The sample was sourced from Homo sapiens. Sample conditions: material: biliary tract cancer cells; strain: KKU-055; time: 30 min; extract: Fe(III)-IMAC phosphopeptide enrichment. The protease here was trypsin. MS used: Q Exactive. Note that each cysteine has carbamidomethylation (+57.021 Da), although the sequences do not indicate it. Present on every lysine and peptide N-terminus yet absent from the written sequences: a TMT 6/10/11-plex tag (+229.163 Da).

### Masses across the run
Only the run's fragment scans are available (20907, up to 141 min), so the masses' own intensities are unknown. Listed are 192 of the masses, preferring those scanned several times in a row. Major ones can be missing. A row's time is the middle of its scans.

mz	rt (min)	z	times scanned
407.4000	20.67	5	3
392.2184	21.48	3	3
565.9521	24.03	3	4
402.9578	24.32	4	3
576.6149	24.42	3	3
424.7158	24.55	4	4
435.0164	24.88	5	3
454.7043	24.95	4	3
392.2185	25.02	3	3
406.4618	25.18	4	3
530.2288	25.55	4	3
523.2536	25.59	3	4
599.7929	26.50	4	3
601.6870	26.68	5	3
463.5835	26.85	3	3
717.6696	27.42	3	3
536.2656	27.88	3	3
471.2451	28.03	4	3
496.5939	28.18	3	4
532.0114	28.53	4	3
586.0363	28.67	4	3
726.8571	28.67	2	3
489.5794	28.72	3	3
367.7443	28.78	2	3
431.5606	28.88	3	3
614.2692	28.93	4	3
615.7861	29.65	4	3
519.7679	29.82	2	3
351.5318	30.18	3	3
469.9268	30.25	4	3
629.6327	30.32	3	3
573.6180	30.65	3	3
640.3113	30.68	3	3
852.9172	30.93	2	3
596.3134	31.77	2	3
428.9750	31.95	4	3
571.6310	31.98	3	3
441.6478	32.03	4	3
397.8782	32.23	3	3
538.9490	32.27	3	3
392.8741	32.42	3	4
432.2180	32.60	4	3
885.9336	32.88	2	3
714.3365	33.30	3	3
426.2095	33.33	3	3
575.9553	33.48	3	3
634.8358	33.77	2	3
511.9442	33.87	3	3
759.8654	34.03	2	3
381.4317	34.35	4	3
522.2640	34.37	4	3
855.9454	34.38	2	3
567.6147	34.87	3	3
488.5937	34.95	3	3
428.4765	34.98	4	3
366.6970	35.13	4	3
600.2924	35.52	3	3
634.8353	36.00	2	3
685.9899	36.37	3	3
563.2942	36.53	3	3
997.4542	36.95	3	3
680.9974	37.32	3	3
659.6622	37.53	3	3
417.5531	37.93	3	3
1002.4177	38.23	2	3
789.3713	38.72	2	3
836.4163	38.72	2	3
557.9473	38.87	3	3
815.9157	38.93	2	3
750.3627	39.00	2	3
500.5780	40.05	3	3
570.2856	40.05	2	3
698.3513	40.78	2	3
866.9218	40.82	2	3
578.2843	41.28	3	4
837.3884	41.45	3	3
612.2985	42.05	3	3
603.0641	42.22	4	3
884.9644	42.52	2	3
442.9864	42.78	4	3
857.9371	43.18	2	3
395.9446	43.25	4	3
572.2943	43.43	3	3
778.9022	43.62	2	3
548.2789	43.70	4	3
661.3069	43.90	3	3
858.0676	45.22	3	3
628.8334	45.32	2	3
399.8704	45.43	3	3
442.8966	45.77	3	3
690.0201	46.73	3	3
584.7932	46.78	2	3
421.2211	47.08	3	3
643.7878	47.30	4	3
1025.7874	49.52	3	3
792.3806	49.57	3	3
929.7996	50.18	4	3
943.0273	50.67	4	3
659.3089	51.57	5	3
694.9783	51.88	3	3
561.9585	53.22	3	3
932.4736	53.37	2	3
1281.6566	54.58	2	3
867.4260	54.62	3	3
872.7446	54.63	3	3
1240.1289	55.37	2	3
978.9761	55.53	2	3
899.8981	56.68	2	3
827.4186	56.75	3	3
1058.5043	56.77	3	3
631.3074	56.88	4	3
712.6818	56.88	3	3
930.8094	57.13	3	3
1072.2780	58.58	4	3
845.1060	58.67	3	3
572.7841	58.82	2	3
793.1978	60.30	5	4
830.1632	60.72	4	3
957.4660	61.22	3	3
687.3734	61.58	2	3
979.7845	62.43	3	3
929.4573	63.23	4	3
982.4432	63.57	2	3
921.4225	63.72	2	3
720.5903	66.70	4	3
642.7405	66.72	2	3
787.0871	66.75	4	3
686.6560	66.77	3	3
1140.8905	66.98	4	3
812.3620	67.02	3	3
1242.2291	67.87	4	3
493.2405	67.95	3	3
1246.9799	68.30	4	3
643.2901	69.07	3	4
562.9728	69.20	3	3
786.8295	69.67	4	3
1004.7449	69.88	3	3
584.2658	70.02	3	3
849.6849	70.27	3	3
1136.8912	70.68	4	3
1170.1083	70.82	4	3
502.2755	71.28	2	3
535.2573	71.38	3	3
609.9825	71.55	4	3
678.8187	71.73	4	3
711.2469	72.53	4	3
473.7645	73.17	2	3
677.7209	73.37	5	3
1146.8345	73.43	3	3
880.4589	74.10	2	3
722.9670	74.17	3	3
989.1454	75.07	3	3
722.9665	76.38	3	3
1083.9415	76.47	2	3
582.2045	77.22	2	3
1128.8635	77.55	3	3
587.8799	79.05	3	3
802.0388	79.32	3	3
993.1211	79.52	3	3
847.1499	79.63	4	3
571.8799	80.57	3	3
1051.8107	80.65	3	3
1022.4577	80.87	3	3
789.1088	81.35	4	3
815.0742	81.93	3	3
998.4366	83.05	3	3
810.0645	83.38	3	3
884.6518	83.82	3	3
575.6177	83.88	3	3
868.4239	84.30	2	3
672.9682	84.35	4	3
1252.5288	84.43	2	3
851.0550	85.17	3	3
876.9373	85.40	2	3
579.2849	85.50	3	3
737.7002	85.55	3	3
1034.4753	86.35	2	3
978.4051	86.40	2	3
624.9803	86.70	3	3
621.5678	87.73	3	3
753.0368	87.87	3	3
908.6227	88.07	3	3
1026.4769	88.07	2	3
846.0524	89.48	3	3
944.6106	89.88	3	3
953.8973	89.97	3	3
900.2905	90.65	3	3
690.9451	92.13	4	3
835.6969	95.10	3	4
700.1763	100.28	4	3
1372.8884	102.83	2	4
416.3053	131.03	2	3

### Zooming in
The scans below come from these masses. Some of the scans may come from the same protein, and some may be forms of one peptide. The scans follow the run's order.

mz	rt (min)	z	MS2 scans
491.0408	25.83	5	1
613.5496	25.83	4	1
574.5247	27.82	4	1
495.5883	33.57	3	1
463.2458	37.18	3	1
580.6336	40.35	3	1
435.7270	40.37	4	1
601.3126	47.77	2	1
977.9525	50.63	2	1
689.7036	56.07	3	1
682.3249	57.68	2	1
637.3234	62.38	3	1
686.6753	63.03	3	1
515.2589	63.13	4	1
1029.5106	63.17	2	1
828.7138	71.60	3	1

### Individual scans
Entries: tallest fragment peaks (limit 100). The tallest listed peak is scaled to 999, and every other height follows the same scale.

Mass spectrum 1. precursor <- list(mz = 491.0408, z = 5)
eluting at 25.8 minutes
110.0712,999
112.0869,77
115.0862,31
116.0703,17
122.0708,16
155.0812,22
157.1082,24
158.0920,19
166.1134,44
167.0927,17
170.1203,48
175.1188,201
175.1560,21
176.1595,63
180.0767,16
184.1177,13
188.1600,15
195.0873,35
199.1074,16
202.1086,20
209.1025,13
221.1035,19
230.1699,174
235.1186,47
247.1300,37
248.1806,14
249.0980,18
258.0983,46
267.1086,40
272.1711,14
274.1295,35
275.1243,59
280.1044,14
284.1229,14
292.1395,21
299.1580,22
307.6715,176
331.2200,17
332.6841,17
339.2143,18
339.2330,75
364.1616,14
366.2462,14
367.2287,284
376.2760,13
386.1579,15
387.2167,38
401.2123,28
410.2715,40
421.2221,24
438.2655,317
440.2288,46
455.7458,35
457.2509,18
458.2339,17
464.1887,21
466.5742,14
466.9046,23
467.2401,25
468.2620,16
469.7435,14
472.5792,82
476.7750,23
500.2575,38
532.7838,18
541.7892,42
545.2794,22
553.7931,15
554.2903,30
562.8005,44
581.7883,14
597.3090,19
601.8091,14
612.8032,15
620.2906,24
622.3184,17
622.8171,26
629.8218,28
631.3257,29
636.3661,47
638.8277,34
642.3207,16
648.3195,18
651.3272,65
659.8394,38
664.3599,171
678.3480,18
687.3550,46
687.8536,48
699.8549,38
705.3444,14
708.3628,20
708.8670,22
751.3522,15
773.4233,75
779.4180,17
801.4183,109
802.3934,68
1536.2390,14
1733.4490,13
Identified fragments: {"110.0712": "Imm-H", "112.0869": "Imm-R-NH3", "155.0812": "internal PG", "157.1082": "y1-H2O", "158.0920": "y1-NH3", "166.1134": "y2++", "167.0927": "internal GH-CO", "175.1188": "y1", "184.1177": "b1++", "195.0873": "internal GH", "230.1699": "whole tag", "235.1186": "internal HP", "247.1300": "internal HH-CO", "249.0980": "internal EH-H2O", "267.1086": "internal EH", "275.1243": "internal HH", "284.1229": "internal PGE", "292.1395": "internal HPG", "299.1580": "y5-NH3++", "307.6715": "y5++", "331.2200": "y2", "332.6841": "b4++", "339.2330": "a1", "364.1616": "internal PEH", "367.2287": "b1", "401.2123": "b5++", "410.2715": "a2", "438.2655": "b2", "464.1887": "internal PGHGD", "469.7435": "b6++", "476.7750": "y8-H3PO4++", "500.2575": "y4-NH3", "562.8005": "y10-H3PO4++", "597.3090": "y5-NH3", "620.2906": "internal PGHGDR", "631.3257": "y11-H3PO4++", "636.3661": "a4", "659.8394": "y12-H3PO4++", "664.3599": "b4", "708.3628": "y13-H3PO4++", "708.8670": "y13-H3PO4++ M+1", "773.4233": "a5", "801.4183": "b5"}
Call: HAPEHHPGHGDRLS[+79.9663]PGERR
Posterior probability: 99%

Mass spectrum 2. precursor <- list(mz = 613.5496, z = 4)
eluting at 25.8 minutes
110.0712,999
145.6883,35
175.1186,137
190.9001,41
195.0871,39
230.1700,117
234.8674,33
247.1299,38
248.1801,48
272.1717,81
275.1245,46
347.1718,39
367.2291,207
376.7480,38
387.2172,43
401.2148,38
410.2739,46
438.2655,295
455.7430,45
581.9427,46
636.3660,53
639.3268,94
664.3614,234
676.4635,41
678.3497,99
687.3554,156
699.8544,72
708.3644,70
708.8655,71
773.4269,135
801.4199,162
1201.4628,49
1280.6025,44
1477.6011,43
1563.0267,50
Same neutral mass as scan 1, in a different charge state and at about the same time. The peaks in common include scan 1's b1, b2, b4, b5, b5++ and y1.
Identified fragments: {"110.0712": "Imm-H", "175.1186": "y1", "195.0871": "internal GH", "230.1700": "whole tag", "247.1299": "internal HH-CO", "275.1245": "internal HH", "367.2291": "b1", "401.2148": "b5++", "410.2739": "a2", "438.2655": "b2", "636.3660": "a4", "664.3614": "b4", "708.3644": "y13-H3PO4++", "708.8655": "y13-H3PO4++ M+1", "773.4269": "a5", "801.4199": "b5"}
Call: HAPEHHPGHGDRLS[+79.9663]PGERR
Posterior probability: 90%

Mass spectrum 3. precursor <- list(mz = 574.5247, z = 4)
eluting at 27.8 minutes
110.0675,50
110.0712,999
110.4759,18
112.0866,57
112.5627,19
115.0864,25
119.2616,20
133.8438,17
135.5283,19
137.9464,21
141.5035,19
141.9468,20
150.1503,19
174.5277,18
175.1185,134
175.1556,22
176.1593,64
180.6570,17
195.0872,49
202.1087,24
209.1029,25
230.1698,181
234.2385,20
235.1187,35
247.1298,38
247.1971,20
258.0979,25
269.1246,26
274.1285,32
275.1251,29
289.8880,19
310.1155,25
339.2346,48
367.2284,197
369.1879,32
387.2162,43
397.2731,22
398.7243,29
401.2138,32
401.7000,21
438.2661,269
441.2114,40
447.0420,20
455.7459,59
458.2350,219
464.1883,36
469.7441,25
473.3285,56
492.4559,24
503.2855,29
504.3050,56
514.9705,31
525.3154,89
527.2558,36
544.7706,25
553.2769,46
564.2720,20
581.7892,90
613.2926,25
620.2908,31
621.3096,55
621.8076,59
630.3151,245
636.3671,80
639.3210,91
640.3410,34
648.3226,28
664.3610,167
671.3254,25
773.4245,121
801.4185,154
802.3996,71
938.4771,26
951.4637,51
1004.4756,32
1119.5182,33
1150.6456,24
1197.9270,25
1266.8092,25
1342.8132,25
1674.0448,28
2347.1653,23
Compared with scan 1, the neutral mass is about 156.10 Da lighter. Recurring here: that scan's b1, b2, b4, b5, b5++, b6++ and y1.
Identified fragments: {"110.0712": "Imm-H", "112.0866": "Imm-R-NH3", "175.1185": "y1", "195.0872": "internal GH", "230.1698": "whole tag", "235.1187": "internal HP", "247.1298": "internal HH-CO", "275.1251": "internal HH", "310.1155": "internal HGD", "339.2346": "a1", "367.2284": "b1", "398.7243": "y7-H3PO4++", "401.2138": "b5++", "438.2661": "b2", "441.2114": "y4-NH3", "458.2350": "y4", "464.1883": "internal PGHGD", "469.7441": "b6++", "527.2558": "y5-H3PO4", "553.2769": "y10-H3PO4++", "581.7892": "y11-H3PO4++", "620.2908": "internal PGHGDR", "630.3151": "y12-H3PO4++", "636.3671": "a4", "640.3410": "y6-H3PO4", "664.3610": "b4", "773.4245": "a5", "801.4185": "b5", "938.4771": "b6"}
Call: HAPEHHPGHGDRLS[+79.9663]PGER
Posterior probability: 99%

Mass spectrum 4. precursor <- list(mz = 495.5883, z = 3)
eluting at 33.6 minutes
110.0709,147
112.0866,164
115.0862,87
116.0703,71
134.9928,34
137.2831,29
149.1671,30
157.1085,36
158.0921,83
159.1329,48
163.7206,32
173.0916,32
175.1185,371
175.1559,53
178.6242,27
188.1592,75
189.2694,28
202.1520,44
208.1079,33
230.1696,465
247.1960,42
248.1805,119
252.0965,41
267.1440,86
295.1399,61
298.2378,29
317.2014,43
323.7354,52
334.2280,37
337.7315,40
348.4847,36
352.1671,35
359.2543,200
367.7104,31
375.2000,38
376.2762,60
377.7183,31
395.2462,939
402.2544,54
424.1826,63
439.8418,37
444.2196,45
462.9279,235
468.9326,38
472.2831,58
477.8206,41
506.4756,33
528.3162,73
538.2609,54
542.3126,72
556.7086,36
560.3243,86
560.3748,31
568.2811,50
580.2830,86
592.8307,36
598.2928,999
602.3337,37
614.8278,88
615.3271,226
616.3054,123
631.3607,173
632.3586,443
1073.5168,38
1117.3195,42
Identified fragments: {"112.0866": "Imm-R-NH3", "157.1085": "y1-H2O", "158.0921": "y1-NH3", "175.1185": "y1", "230.1696": "whole tag", "317.2014": "b1", "337.7315": "b2++", "375.2000": "y3", "395.2462": "b3++", "444.2196": "y4-H3PO4", "462.9279": "precursor-H3PO4+++", "472.2831": "b5++", "542.3126": "b7-H3PO4++", "598.2928": "y6-H3PO4"}
Call: SKDPGS[+79.9663]AER
Posterior probability: 99%

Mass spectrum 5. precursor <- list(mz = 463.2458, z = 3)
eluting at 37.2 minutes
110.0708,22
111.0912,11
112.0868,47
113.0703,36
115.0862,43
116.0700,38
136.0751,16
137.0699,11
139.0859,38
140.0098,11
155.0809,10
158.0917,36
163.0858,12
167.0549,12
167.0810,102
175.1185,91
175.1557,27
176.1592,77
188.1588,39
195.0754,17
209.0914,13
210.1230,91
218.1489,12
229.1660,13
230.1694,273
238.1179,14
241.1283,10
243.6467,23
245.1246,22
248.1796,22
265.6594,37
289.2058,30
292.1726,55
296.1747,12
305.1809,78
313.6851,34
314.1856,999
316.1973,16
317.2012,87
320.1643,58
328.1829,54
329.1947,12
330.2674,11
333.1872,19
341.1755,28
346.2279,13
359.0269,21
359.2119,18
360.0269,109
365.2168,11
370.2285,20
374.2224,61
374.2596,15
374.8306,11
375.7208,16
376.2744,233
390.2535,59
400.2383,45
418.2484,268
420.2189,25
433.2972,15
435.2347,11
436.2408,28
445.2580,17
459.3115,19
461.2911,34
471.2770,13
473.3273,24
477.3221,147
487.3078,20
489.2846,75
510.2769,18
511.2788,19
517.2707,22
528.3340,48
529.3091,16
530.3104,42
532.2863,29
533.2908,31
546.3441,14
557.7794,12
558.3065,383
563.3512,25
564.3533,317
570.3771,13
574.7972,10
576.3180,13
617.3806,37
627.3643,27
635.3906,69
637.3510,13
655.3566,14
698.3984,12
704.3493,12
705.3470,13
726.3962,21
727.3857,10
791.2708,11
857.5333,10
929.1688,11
Identified fragments: {"230.1694": "whole tag", "289.2058": "a1", "317.2012": "b1", "376.2744": "y1", "390.2535": "a2", "400.2383": "b2-H2O", "418.2484": "b2", "459.3115": "y2-H2O", "461.2911": "a3", "471.2770": "b3-H2O", "477.3221": "y2", "489.2846": "b3", "546.3441": "y3-H2O", "558.3065": "b4-H3PO4", "564.3533": "y3", "617.3806": "y4-H2O", "635.3906": "y4", "655.3566": "b5-H3PO4", "726.3962": "b6-H3PO4"}
Call: STAS[+79.9663]PASTK
Posterior probability: 99%

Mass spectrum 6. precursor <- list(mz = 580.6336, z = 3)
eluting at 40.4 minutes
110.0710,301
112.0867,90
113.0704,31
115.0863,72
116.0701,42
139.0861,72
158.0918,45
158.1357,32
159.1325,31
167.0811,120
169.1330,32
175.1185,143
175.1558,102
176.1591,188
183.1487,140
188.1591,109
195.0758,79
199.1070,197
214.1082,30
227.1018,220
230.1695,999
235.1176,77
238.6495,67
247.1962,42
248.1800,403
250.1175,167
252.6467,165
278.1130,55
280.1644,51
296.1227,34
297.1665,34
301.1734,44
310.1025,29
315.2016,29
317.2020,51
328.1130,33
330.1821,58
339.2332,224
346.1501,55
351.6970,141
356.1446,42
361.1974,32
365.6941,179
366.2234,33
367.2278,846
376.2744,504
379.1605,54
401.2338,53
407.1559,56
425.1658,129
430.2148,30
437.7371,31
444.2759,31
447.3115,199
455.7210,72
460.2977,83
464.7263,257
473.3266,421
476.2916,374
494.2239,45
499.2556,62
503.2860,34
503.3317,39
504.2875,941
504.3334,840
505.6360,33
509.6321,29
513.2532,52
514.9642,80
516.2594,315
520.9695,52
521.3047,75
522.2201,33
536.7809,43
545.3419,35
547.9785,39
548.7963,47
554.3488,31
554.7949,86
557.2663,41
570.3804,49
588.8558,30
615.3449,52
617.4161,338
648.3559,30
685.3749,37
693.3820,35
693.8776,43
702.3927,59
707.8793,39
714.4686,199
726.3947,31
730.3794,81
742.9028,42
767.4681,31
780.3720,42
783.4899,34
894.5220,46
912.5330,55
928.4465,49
Identified fragments: {"110.0710": "Imm-H", "199.1070": "internal PE-CO", "227.1018": "internal PE", "230.1695": "whole tag", "235.1176": "internal HP", "252.6467": "b2++", "301.1734": "b3++", "339.2332": "a1", "356.1446": "internal PEE", "365.6941": "b4++", "367.2278": "b1", "376.2744": "y1", "430.2148": "b5++", "447.3115": "y2", "464.7263": "b6-H3PO4++", "476.2916": "a2", "504.2875": "b2", "504.3334": "y3", "513.2532": "b7-H3PO4++", "547.9785": "precursor-H3PO4+++", "617.4161": "y4", "714.4686": "y5", "730.3794": "b4", "783.4899": "y6-H3PO4", "912.5330": "y7-H3PO4", "928.4465": "b6-H3PO4"}
Call: HHPEES[+79.9663]PLGAK
Posterior probability: 99%

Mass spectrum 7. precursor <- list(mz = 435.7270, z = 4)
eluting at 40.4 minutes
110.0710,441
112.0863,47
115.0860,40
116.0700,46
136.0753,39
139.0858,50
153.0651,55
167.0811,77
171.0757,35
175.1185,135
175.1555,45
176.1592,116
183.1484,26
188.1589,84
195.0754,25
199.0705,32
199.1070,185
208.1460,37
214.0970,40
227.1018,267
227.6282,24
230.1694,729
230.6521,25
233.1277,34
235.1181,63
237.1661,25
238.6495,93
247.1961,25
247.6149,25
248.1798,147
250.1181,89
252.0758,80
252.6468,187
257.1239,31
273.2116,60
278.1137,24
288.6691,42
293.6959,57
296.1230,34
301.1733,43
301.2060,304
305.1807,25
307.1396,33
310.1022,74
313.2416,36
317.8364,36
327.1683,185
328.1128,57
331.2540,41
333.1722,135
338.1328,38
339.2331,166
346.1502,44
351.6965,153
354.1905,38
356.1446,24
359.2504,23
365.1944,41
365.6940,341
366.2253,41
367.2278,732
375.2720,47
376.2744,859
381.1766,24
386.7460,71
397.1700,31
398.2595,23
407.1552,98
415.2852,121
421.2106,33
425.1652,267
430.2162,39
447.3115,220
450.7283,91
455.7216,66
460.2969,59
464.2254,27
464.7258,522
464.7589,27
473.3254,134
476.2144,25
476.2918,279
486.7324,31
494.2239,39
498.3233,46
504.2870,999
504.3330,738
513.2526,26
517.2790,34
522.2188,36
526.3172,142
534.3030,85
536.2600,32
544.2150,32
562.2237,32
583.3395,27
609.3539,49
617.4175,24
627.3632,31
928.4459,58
The same neutral mass as scan 6, at another charge and at about the same time. Shared peaks include that scan's b2++, b3++, b4++, b5++, y1, y2, y3 and y4.
Identified fragments: {"110.0710": "Imm-H", "199.1070": "internal PE-CO", "227.1018": "internal PE", "230.1694": "whole tag", "235.1181": "internal HP", "252.6468": "b2++", "301.1733": "b3++", "338.1328": "internal PEE-H2O", "339.2331": "a1", "356.1446": "internal PEE", "359.2504": "y1-NH3", "365.6940": "b4++", "367.2278": "b1", "376.2744": "y1", "421.2106": "b5-H2O++", "430.2162": "b5++", "447.3115": "y2", "464.7258": "b6-H3PO4++", "476.2918": "a2", "504.2870": "b2", "504.3330": "y3", "513.2526": "b7-H3PO4++", "617.4175": "y4", "928.4459": "b6-H3PO4"}
Call: HHPEES[+79.9663]PLGAK
Posterior probability: 99%

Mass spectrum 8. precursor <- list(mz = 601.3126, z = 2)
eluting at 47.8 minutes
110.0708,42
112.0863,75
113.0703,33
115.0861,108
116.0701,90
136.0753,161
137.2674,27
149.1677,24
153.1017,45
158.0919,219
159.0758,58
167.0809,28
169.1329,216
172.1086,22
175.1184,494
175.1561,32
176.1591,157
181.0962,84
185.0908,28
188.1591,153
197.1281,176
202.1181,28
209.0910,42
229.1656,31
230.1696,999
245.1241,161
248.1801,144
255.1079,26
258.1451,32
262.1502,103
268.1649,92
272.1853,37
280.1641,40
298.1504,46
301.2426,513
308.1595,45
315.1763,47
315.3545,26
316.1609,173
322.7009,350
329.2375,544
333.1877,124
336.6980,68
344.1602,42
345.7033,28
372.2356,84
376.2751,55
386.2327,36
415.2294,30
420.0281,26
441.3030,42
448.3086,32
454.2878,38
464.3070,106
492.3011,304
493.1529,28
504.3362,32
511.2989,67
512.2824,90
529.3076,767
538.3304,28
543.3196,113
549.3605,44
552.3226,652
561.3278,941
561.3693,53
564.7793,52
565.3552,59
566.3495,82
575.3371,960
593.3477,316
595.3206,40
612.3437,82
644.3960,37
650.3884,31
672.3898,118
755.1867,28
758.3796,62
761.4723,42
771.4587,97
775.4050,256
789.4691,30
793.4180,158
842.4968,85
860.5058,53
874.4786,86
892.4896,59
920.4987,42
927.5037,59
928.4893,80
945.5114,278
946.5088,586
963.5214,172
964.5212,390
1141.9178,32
Identified fragments: {"112.0863": "Imm-R-NH3", "136.0753": "Imm-Y", "158.0919": "y1-NH3", "159.0758": "internal AS", "169.1329": "internal PV-CO", "175.1184": "y1", "197.1281": "internal PV", "230.1696": "whole tag", "245.1241": "y2-NH3", "258.1451": "internal VAS", "262.1502": "y2", "268.1649": "internal PVA", "301.2426": "a1", "315.1763": "y3-H2O", "316.1609": "y3-NH3", "329.2375": "b1", "333.1877": "y3", "415.2294": "y4-NH3", "464.3070": "a2", "492.3011": "b2", "511.2989": "y5-H2O", "512.2824": "y5-NH3", "529.3076": "y5", "552.3226": "precursor-H3PO4++", "575.3371": "b3-H3PO4", "612.3437": "y6-H3PO4", "672.3898": "b4-H3PO4", "771.4587": "b5-H3PO4", "775.4050": "y7-H3PO4", "842.4968": "b6-H3PO4"}
Call: VYT[+79.9663]PVASR
Posterior probability: 99%

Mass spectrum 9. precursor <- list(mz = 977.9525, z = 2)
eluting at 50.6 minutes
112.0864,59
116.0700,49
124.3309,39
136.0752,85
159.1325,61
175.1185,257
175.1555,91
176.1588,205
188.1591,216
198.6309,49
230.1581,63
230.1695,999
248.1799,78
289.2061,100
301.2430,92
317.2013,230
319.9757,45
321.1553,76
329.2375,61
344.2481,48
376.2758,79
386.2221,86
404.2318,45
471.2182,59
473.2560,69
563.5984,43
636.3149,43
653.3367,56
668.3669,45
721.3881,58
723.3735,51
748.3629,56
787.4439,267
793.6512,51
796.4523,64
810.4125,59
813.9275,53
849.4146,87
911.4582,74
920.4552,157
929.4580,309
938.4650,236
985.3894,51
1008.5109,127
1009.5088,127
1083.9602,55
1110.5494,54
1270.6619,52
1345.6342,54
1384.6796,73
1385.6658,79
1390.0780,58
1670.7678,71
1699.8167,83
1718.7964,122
Identified fragments: {"112.0864": "Imm-R-NH3", "136.0752": "Imm-Y", "175.1185": "y1", "230.1695": "whole tag", "289.2061": "a1", "317.2013": "b1", "321.1553": "y2-NH3", "386.2221": "b2-H2O", "404.2318": "b2", "471.2182": "internal PTSAN", "473.2560": "b3-H3PO4", "723.3735": "y6", "748.3629": "b6-H3PO4", "810.4125": "y7", "849.4146": "b7-H3PO4", "911.4582": "y8", "1008.5109": "y9", "1009.5088": "y9 M+1", "1384.6796": "y13"}
Call: SSS[+79.9663]SSTTPTSANSLYR
Posterior probability: 65%
Alternative assignments: SSSSSTT[+79.9663]PTSANSLYR, 10%; SS[+79.9663]SSSTTPTSANSLYR, 5%; SSSS[+79.9663]STTPTSANSLYR, 5%
Too few site-determining ions to place the modification firmly.

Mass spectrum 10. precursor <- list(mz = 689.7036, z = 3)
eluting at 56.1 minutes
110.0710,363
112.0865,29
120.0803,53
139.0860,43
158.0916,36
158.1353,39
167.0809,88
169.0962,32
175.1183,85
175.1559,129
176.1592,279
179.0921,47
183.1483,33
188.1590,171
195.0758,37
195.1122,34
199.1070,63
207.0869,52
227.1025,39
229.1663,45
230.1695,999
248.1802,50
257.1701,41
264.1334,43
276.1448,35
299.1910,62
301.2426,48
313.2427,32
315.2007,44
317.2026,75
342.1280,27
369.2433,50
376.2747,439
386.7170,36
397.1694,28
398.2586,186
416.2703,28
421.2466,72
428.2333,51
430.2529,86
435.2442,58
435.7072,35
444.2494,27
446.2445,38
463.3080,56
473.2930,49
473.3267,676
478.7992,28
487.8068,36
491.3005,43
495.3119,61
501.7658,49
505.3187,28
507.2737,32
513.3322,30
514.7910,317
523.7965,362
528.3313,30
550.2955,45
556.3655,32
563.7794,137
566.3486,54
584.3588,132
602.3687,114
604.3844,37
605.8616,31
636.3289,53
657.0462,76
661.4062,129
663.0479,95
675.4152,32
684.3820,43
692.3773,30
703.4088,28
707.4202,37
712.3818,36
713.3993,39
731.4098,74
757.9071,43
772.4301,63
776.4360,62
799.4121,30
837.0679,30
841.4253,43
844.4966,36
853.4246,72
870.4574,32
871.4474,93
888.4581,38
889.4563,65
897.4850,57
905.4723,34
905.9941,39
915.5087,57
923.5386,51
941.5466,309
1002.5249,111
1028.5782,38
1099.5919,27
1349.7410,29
Identified fragments: {"230.1695": "whole tag", "376.2747": "y1", "397.1694": "b1", "428.2333": "b2-H3PO4", "473.3267": "y2", "514.7910": "b5-H3PO4++", "563.7794": "b5++", "584.3588": "y3-H2O", "602.3687": "y3", "657.0462": "precursor-H3PO4+++", "684.3820": "b8-H3PO4++", "707.4202": "y8++", "713.3993": "y4-H2O", "731.4098": "y4", "844.4966": "y5", "923.5386": "y6-H2O", "941.5466": "y6", "1028.5782": "b5-H3PO4"}
Call: S[+79.9663]EQKDPLEEPK
Posterior probability: 99%

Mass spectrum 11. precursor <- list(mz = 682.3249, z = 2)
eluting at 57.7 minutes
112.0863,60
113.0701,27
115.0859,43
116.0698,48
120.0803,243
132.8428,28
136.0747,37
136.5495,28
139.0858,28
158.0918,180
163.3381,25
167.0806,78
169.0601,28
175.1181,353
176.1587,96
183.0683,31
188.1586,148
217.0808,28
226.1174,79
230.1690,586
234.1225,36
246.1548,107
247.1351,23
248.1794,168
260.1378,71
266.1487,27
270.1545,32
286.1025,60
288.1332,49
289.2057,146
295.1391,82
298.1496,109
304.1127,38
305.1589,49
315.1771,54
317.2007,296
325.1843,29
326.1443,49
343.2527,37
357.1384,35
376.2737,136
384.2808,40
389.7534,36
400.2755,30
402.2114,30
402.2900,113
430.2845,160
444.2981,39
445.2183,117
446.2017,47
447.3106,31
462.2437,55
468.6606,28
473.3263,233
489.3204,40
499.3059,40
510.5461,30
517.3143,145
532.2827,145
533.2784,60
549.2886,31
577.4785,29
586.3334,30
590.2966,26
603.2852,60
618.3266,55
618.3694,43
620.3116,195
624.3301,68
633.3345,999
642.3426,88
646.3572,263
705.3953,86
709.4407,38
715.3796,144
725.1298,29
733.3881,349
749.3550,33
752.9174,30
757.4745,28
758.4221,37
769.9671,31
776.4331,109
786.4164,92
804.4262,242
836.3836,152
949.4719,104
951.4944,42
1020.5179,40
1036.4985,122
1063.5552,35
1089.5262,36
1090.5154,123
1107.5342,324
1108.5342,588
Identified fragments: {"112.0863": "Imm-R-NH3", "120.0803": "Imm-F", "158.0918": "y1-NH3", "175.1181": "y1", "217.0808": "internal SE", "230.1690": "whole tag", "246.1548": "y2", "286.1025": "internal SES-H2O", "289.2057": "a1", "304.1127": "internal SES", "315.1771": "y3-H3PO4", "317.2007": "b1", "402.2900": "a2", "430.2845": "b2", "462.2437": "y4-H3PO4", "489.3204": "a3", "499.3059": "b3-H2O", "517.3143": "b3", "533.2784": "y5-H3PO4", "620.3116": "y6-H3PO4", "633.3345": "precursor-H3PO4++", "646.3572": "b4", "705.3953": "a5", "715.3796": "b5-H2O", "733.3881": "b5", "749.3550": "y7-H3PO4", "776.4331": "a6", "786.4164": "b6-H2O", "804.4262": "b6", "836.3836": "y8-H3PO4", "949.4719": "y9-H3PO4", "951.4944": "b7", "1020.5179": "b8-H3PO4"}
Call: SISESAFS[+79.9663]AR
Posterior probability: 99%

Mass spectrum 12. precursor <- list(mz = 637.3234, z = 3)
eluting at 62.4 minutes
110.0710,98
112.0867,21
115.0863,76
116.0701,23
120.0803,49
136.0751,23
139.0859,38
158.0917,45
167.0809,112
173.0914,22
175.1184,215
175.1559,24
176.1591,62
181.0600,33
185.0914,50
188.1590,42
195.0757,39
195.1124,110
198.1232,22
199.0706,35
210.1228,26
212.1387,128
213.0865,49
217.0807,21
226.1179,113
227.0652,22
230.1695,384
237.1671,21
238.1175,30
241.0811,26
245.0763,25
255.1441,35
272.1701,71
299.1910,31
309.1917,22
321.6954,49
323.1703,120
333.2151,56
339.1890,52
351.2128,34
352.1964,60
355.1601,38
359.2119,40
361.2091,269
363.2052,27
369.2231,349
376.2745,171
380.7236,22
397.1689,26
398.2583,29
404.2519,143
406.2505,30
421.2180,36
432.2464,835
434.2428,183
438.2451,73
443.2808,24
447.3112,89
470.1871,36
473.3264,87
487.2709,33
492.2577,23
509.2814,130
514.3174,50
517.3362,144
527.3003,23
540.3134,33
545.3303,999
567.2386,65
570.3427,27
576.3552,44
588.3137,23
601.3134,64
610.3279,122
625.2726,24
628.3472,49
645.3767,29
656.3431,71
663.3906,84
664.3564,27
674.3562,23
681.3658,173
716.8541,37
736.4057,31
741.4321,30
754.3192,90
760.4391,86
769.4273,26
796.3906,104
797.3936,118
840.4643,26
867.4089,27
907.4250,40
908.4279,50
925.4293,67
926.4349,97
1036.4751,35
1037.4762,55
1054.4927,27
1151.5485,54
Identified fragments: {"230.1695": "whole tag", "376.2745": "y1", "380.7236": "y5++", "397.1689": "b1", "398.2583": "b2-H3PO4", "438.2451": "y6++", "447.3112": "y2", "527.3003": "b3-H3PO4", "576.3552": "y3", "625.2726": "b3", "645.3767": "y4-H2O", "656.3431": "b4-H3PO4", "663.3906": "y4", "754.3192": "b4", "760.4391": "y5", "769.4273": "b5-H3PO4", "840.4643": "b6-H3PO4", "867.4089": "b5"}
Call: S[+79.9663]VEEIAPDPSEAK
Posterior probability: 90%

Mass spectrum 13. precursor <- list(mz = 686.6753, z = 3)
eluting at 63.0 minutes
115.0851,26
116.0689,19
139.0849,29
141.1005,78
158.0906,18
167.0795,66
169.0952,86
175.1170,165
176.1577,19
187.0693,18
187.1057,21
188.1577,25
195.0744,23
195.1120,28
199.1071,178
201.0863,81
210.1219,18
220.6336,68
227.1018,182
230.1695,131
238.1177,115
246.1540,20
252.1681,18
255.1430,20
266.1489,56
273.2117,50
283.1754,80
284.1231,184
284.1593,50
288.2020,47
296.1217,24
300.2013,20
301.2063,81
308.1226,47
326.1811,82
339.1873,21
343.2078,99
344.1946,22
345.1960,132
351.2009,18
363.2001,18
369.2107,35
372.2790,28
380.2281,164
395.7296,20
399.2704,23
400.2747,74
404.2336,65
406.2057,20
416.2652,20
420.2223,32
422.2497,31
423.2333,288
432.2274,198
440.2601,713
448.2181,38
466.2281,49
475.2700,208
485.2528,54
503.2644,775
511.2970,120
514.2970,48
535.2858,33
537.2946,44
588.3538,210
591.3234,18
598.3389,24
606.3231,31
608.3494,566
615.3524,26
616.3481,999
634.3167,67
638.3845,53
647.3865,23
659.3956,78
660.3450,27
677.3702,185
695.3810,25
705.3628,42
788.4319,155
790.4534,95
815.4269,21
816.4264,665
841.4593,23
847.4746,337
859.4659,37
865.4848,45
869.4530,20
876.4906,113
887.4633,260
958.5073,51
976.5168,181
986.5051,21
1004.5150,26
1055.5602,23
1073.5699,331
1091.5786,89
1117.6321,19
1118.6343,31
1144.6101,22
Identified fragments: {"141.1005": "internal AP-CO", "158.0906": "y1-NH3", "169.0952": "internal AP", "175.1170": "y1", "187.0693": "internal EG", "195.1120": "internal PP", "199.1071": "internal PE-CO", "201.0863": "internal AE", "220.6336": "y4++", "227.1018": "internal PE", "230.1695": "whole tag", "246.1540": "y2", "266.1489": "internal PAP", "284.1231": "internal PEG", "326.1811": "y3-NH3", "339.1873": "y7-H3PO4++", "343.2078": "y3", "345.1960": "b1", "363.2001": "internal PAPP", "395.7296": "y8-H3PO4++", "404.2336": "a2", "422.2497": "y4-H2O", "423.2333": "y4-NH3", "432.2274": "b2", "440.2601": "y4", "475.2700": "a3", "485.2528": "b3-H2O", "503.2644": "b3", "511.2970": "y5", "588.3538": "a4", "591.3234": "y6-NH3", "598.3389": "b4-H2O", "608.3494": "y6", "616.3481": "b4", "677.3702": "y7-H3PO4", "788.4319": "a6", "790.4534": "y8-H3PO4", "816.4264": "b6", "847.4746": "y9-H3PO4", "859.4659": "a7", "869.4530": "b7-H2O", "887.4633": "b7", "976.5168": "y10-H3PO4", "1073.5699": "y11-H3PO4", "1144.6101": "y12-H3PO4"}
Call: DSALAEAPEGLS[+79.9663]PAPPAR
Posterior probability: 99%

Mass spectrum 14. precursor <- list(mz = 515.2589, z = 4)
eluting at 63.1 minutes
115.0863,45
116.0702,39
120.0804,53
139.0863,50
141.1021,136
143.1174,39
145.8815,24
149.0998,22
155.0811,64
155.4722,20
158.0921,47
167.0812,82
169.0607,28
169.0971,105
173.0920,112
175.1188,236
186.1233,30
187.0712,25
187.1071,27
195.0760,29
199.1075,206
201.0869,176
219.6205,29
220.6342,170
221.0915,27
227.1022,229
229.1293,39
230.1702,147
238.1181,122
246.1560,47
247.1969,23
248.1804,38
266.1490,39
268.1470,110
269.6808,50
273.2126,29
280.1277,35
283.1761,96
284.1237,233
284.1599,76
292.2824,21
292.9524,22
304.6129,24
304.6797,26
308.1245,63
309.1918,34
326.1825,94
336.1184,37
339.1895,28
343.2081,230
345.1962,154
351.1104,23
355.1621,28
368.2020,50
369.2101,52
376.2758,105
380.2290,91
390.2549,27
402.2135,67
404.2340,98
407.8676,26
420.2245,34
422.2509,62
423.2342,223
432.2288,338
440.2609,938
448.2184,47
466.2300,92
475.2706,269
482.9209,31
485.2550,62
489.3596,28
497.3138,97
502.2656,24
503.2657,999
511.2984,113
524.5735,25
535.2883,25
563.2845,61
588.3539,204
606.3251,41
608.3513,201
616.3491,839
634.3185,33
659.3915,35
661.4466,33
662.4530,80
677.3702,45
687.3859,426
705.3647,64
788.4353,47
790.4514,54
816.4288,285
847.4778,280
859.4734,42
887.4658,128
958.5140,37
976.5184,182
The same neutral mass as scan 13, at another charge and at about the same time. Shared peaks include that scan's b7, y1, y2, y3, y4, y4++, y5 and y6.
Identified fragments: {"141.1021": "internal AP-CO", "158.0921": "y1-NH3", "169.0607": "internal EG-H2O", "169.0971": "internal AP", "173.0920": "internal AE-CO", "175.1188": "y1", "187.0712": "internal EG", "199.1075": "internal PE-CO", "201.0869": "internal AE", "220.6342": "y4++", "227.1022": "internal PE", "229.1293": "y2-NH3", "230.1702": "whole tag", "246.1560": "y2", "266.1490": "internal PAP", "284.1237": "internal PEG", "304.6797": "y6++", "326.1825": "y3-NH3", "339.1895": "y7-H3PO4++", "343.2081": "y3", "345.1962": "b1", "355.1621": "internal APEG", "404.2340": "a2", "422.2509": "y4-H2O", "423.2342": "y4-NH3", "432.2288": "b2", "440.2609": "y4", "475.2706": "a3", "485.2550": "b3-H2O", "503.2657": "b3", "511.2984": "y5", "588.3539": "a4", "608.3513": "y6", "616.3491": "b4", "659.3915": "a5", "677.3702": "y7-H3PO4", "687.3859": "b5", "788.4353": "a6", "790.4514": "y8-H3PO4", "816.4288": "b6", "847.4778": "y9-H3PO4", "859.4734": "a7", "887.4658": "b7", "976.5184": "y10-H3PO4"}
Call: DSALAEAPEGLS[+79.9663]PAPPAR
Posterior probability: 99%

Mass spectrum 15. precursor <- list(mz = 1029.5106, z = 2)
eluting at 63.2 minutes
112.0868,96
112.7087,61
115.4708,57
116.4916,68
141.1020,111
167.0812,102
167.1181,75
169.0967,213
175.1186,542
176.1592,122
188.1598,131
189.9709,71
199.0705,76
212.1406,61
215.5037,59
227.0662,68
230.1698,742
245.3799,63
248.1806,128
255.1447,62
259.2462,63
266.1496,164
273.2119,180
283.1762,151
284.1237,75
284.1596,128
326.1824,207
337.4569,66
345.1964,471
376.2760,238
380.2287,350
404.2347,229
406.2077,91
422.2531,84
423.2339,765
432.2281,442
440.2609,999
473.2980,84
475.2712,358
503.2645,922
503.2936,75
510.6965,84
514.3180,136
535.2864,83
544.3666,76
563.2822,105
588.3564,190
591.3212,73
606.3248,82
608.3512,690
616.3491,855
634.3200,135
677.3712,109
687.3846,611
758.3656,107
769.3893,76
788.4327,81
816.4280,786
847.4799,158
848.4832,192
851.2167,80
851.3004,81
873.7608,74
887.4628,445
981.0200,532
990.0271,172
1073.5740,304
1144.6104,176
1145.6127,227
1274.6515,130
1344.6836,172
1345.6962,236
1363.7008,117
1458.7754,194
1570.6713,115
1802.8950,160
The same neutral mass as scan 14, in a different charge state and at about the same time. The peaks in common include that scan's b3, b4, b5, b6, b7, y1, y4 and y6.
Identified fragments: {"112.0868": "Imm-R-NH3", "141.1020": "internal AP-CO", "169.0967": "internal AP", "175.1186": "y1", "230.1698": "whole tag", "266.1496": "internal PAP", "284.1237": "internal PEG", "326.1824": "y3-NH3", "345.1964": "b1", "404.2347": "a2", "422.2531": "y4-H2O", "423.2339": "y4-NH3", "432.2281": "b2", "440.2609": "y4", "475.2712": "a3", "503.2645": "b3", "588.3564": "a4", "591.3212": "y6-NH3", "608.3512": "y6", "616.3491": "b4", "677.3712": "y7-H3PO4", "687.3846": "b5", "788.4327": "a6", "816.4280": "b6", "847.4799": "y9-H3PO4", "887.4628": "b7", "1073.5740": "y11-H3PO4", "1144.6104": "y12-H3PO4", "1145.6127": "y12-H3PO4 M+1", "1344.6836": "y14-H3PO4", "1345.6962": "y14-H3PO4 M+1"}
Call: DSALAEAPEGLS[+79.9663]PAPPAR
Posterior probability: 99%

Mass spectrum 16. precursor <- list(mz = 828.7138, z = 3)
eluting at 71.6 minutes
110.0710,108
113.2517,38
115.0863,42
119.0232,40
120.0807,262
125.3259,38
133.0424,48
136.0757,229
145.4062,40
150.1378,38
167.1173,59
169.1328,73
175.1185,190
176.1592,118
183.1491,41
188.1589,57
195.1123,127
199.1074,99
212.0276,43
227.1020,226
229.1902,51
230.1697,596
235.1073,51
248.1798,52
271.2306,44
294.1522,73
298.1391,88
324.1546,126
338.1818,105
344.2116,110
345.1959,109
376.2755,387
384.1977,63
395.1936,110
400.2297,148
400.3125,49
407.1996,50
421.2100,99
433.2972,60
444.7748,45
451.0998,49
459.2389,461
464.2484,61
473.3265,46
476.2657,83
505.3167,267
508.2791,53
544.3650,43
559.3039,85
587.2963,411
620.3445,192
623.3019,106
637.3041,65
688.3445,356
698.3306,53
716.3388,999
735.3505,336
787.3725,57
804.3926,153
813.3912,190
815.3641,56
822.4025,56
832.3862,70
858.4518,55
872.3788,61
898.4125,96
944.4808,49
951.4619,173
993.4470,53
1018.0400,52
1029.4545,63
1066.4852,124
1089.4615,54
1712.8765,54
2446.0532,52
Identified fragments: {"120.0807": "Imm-F", "167.1173": "internal PP-CO", "195.1123": "internal PP", "199.1074": "internal EP-CO", "227.1020": "internal EP", "230.1697": "whole tag", "298.1391": "internal PEA", "324.1546": "internal EPP", "344.2116": "b1", "376.2755": "y1", "395.1936": "internal PPEA", "421.2100": "internal EPPP", "459.2389": "b2", "505.3167": "y2", "559.3039": "a3", "587.2963": "b3", "620.3445": "y3", "623.3019": "internal PPEALD", "688.3445": "a4", "698.3306": "b4-H2O", "716.3388": "b4", "787.3725": "y12-H3PO4++", "804.3926": "y5-H3PO4", "813.3912": "b5", "951.4619": "y6-H3PO4", "1066.4852": "y7-H3PO4"}
Call: NDQEPPPEALDFS[+79.9663]DDEK
Posterior probability: 99%

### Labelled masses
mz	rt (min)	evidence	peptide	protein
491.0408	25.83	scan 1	HAPEHHPGHGDRLS[+79.9663]PGERR	USP42
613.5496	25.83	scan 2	HAPEHHPGHGDRLS[+79.9663]PGERR	USP42
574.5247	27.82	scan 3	HAPEHHPGHGDRLS[+79.9663]PGER	USP42
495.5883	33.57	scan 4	SKDPGS[+79.9663]AER	ZMYND8
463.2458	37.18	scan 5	STAS[+79.9663]PASTK	ZMYND8
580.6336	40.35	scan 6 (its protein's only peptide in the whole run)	HHPEES[+79.9663]PLGAK	SLF2 (rests on one peptide)
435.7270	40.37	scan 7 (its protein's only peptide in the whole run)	HHPEES[+79.9663]PLGAK	SLF2 (rests on one peptide)
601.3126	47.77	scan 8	VYT[+79.9663]PVASR	RAD18
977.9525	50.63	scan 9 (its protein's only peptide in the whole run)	SSS[+79.9663]SSTTPTSANSLYR (site uncertain)	CGNL1 (rests on one peptide)
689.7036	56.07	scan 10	S[+79.9663]EQKDPLEEPK	USP42
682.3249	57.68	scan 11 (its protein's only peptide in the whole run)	SISESAFS[+79.9663]AR	GPC4 (rests on one peptide)
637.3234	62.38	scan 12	S[+79.9663]VEEIAPDPSEAK	RAD18
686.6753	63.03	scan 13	DSALAEAPEGLS[+79.9663]PAPPAR	USP42
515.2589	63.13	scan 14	DSALAEAPEGLS[+79.9663]PAPPAR	USP42
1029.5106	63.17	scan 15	DSALAEAPEGLS[+79.9663]PAPPAR	USP42
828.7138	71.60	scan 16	NDQEPPPEALDFS[+79.9663]DDEK	NAF1

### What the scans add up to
- Scans 1, 2, 3, 10, 13, 14 and 15: 4 peptides of Ubiquitin carboxyl-terminal hydrolase 42 (USP42, Q9H9J4). These scans cover residues 845-862, 994-1012 and 1181-1191 of its 1324 residues.
- Scans 4 and 5: 2 peptides of MYND-type zinc finger-containing chromatin reader ZMYND8 (ZMYND8, Q9ULU4). These scans cover residues 7-15 and 472-480 of its 1186 residues.
- Scans 8 and 12: 2 peptides of E3 ubiquitin-protein ligase RAD18 (RAD18, Q9NS91). These scans cover residues 116-123 and 174-186 of its 495 residues.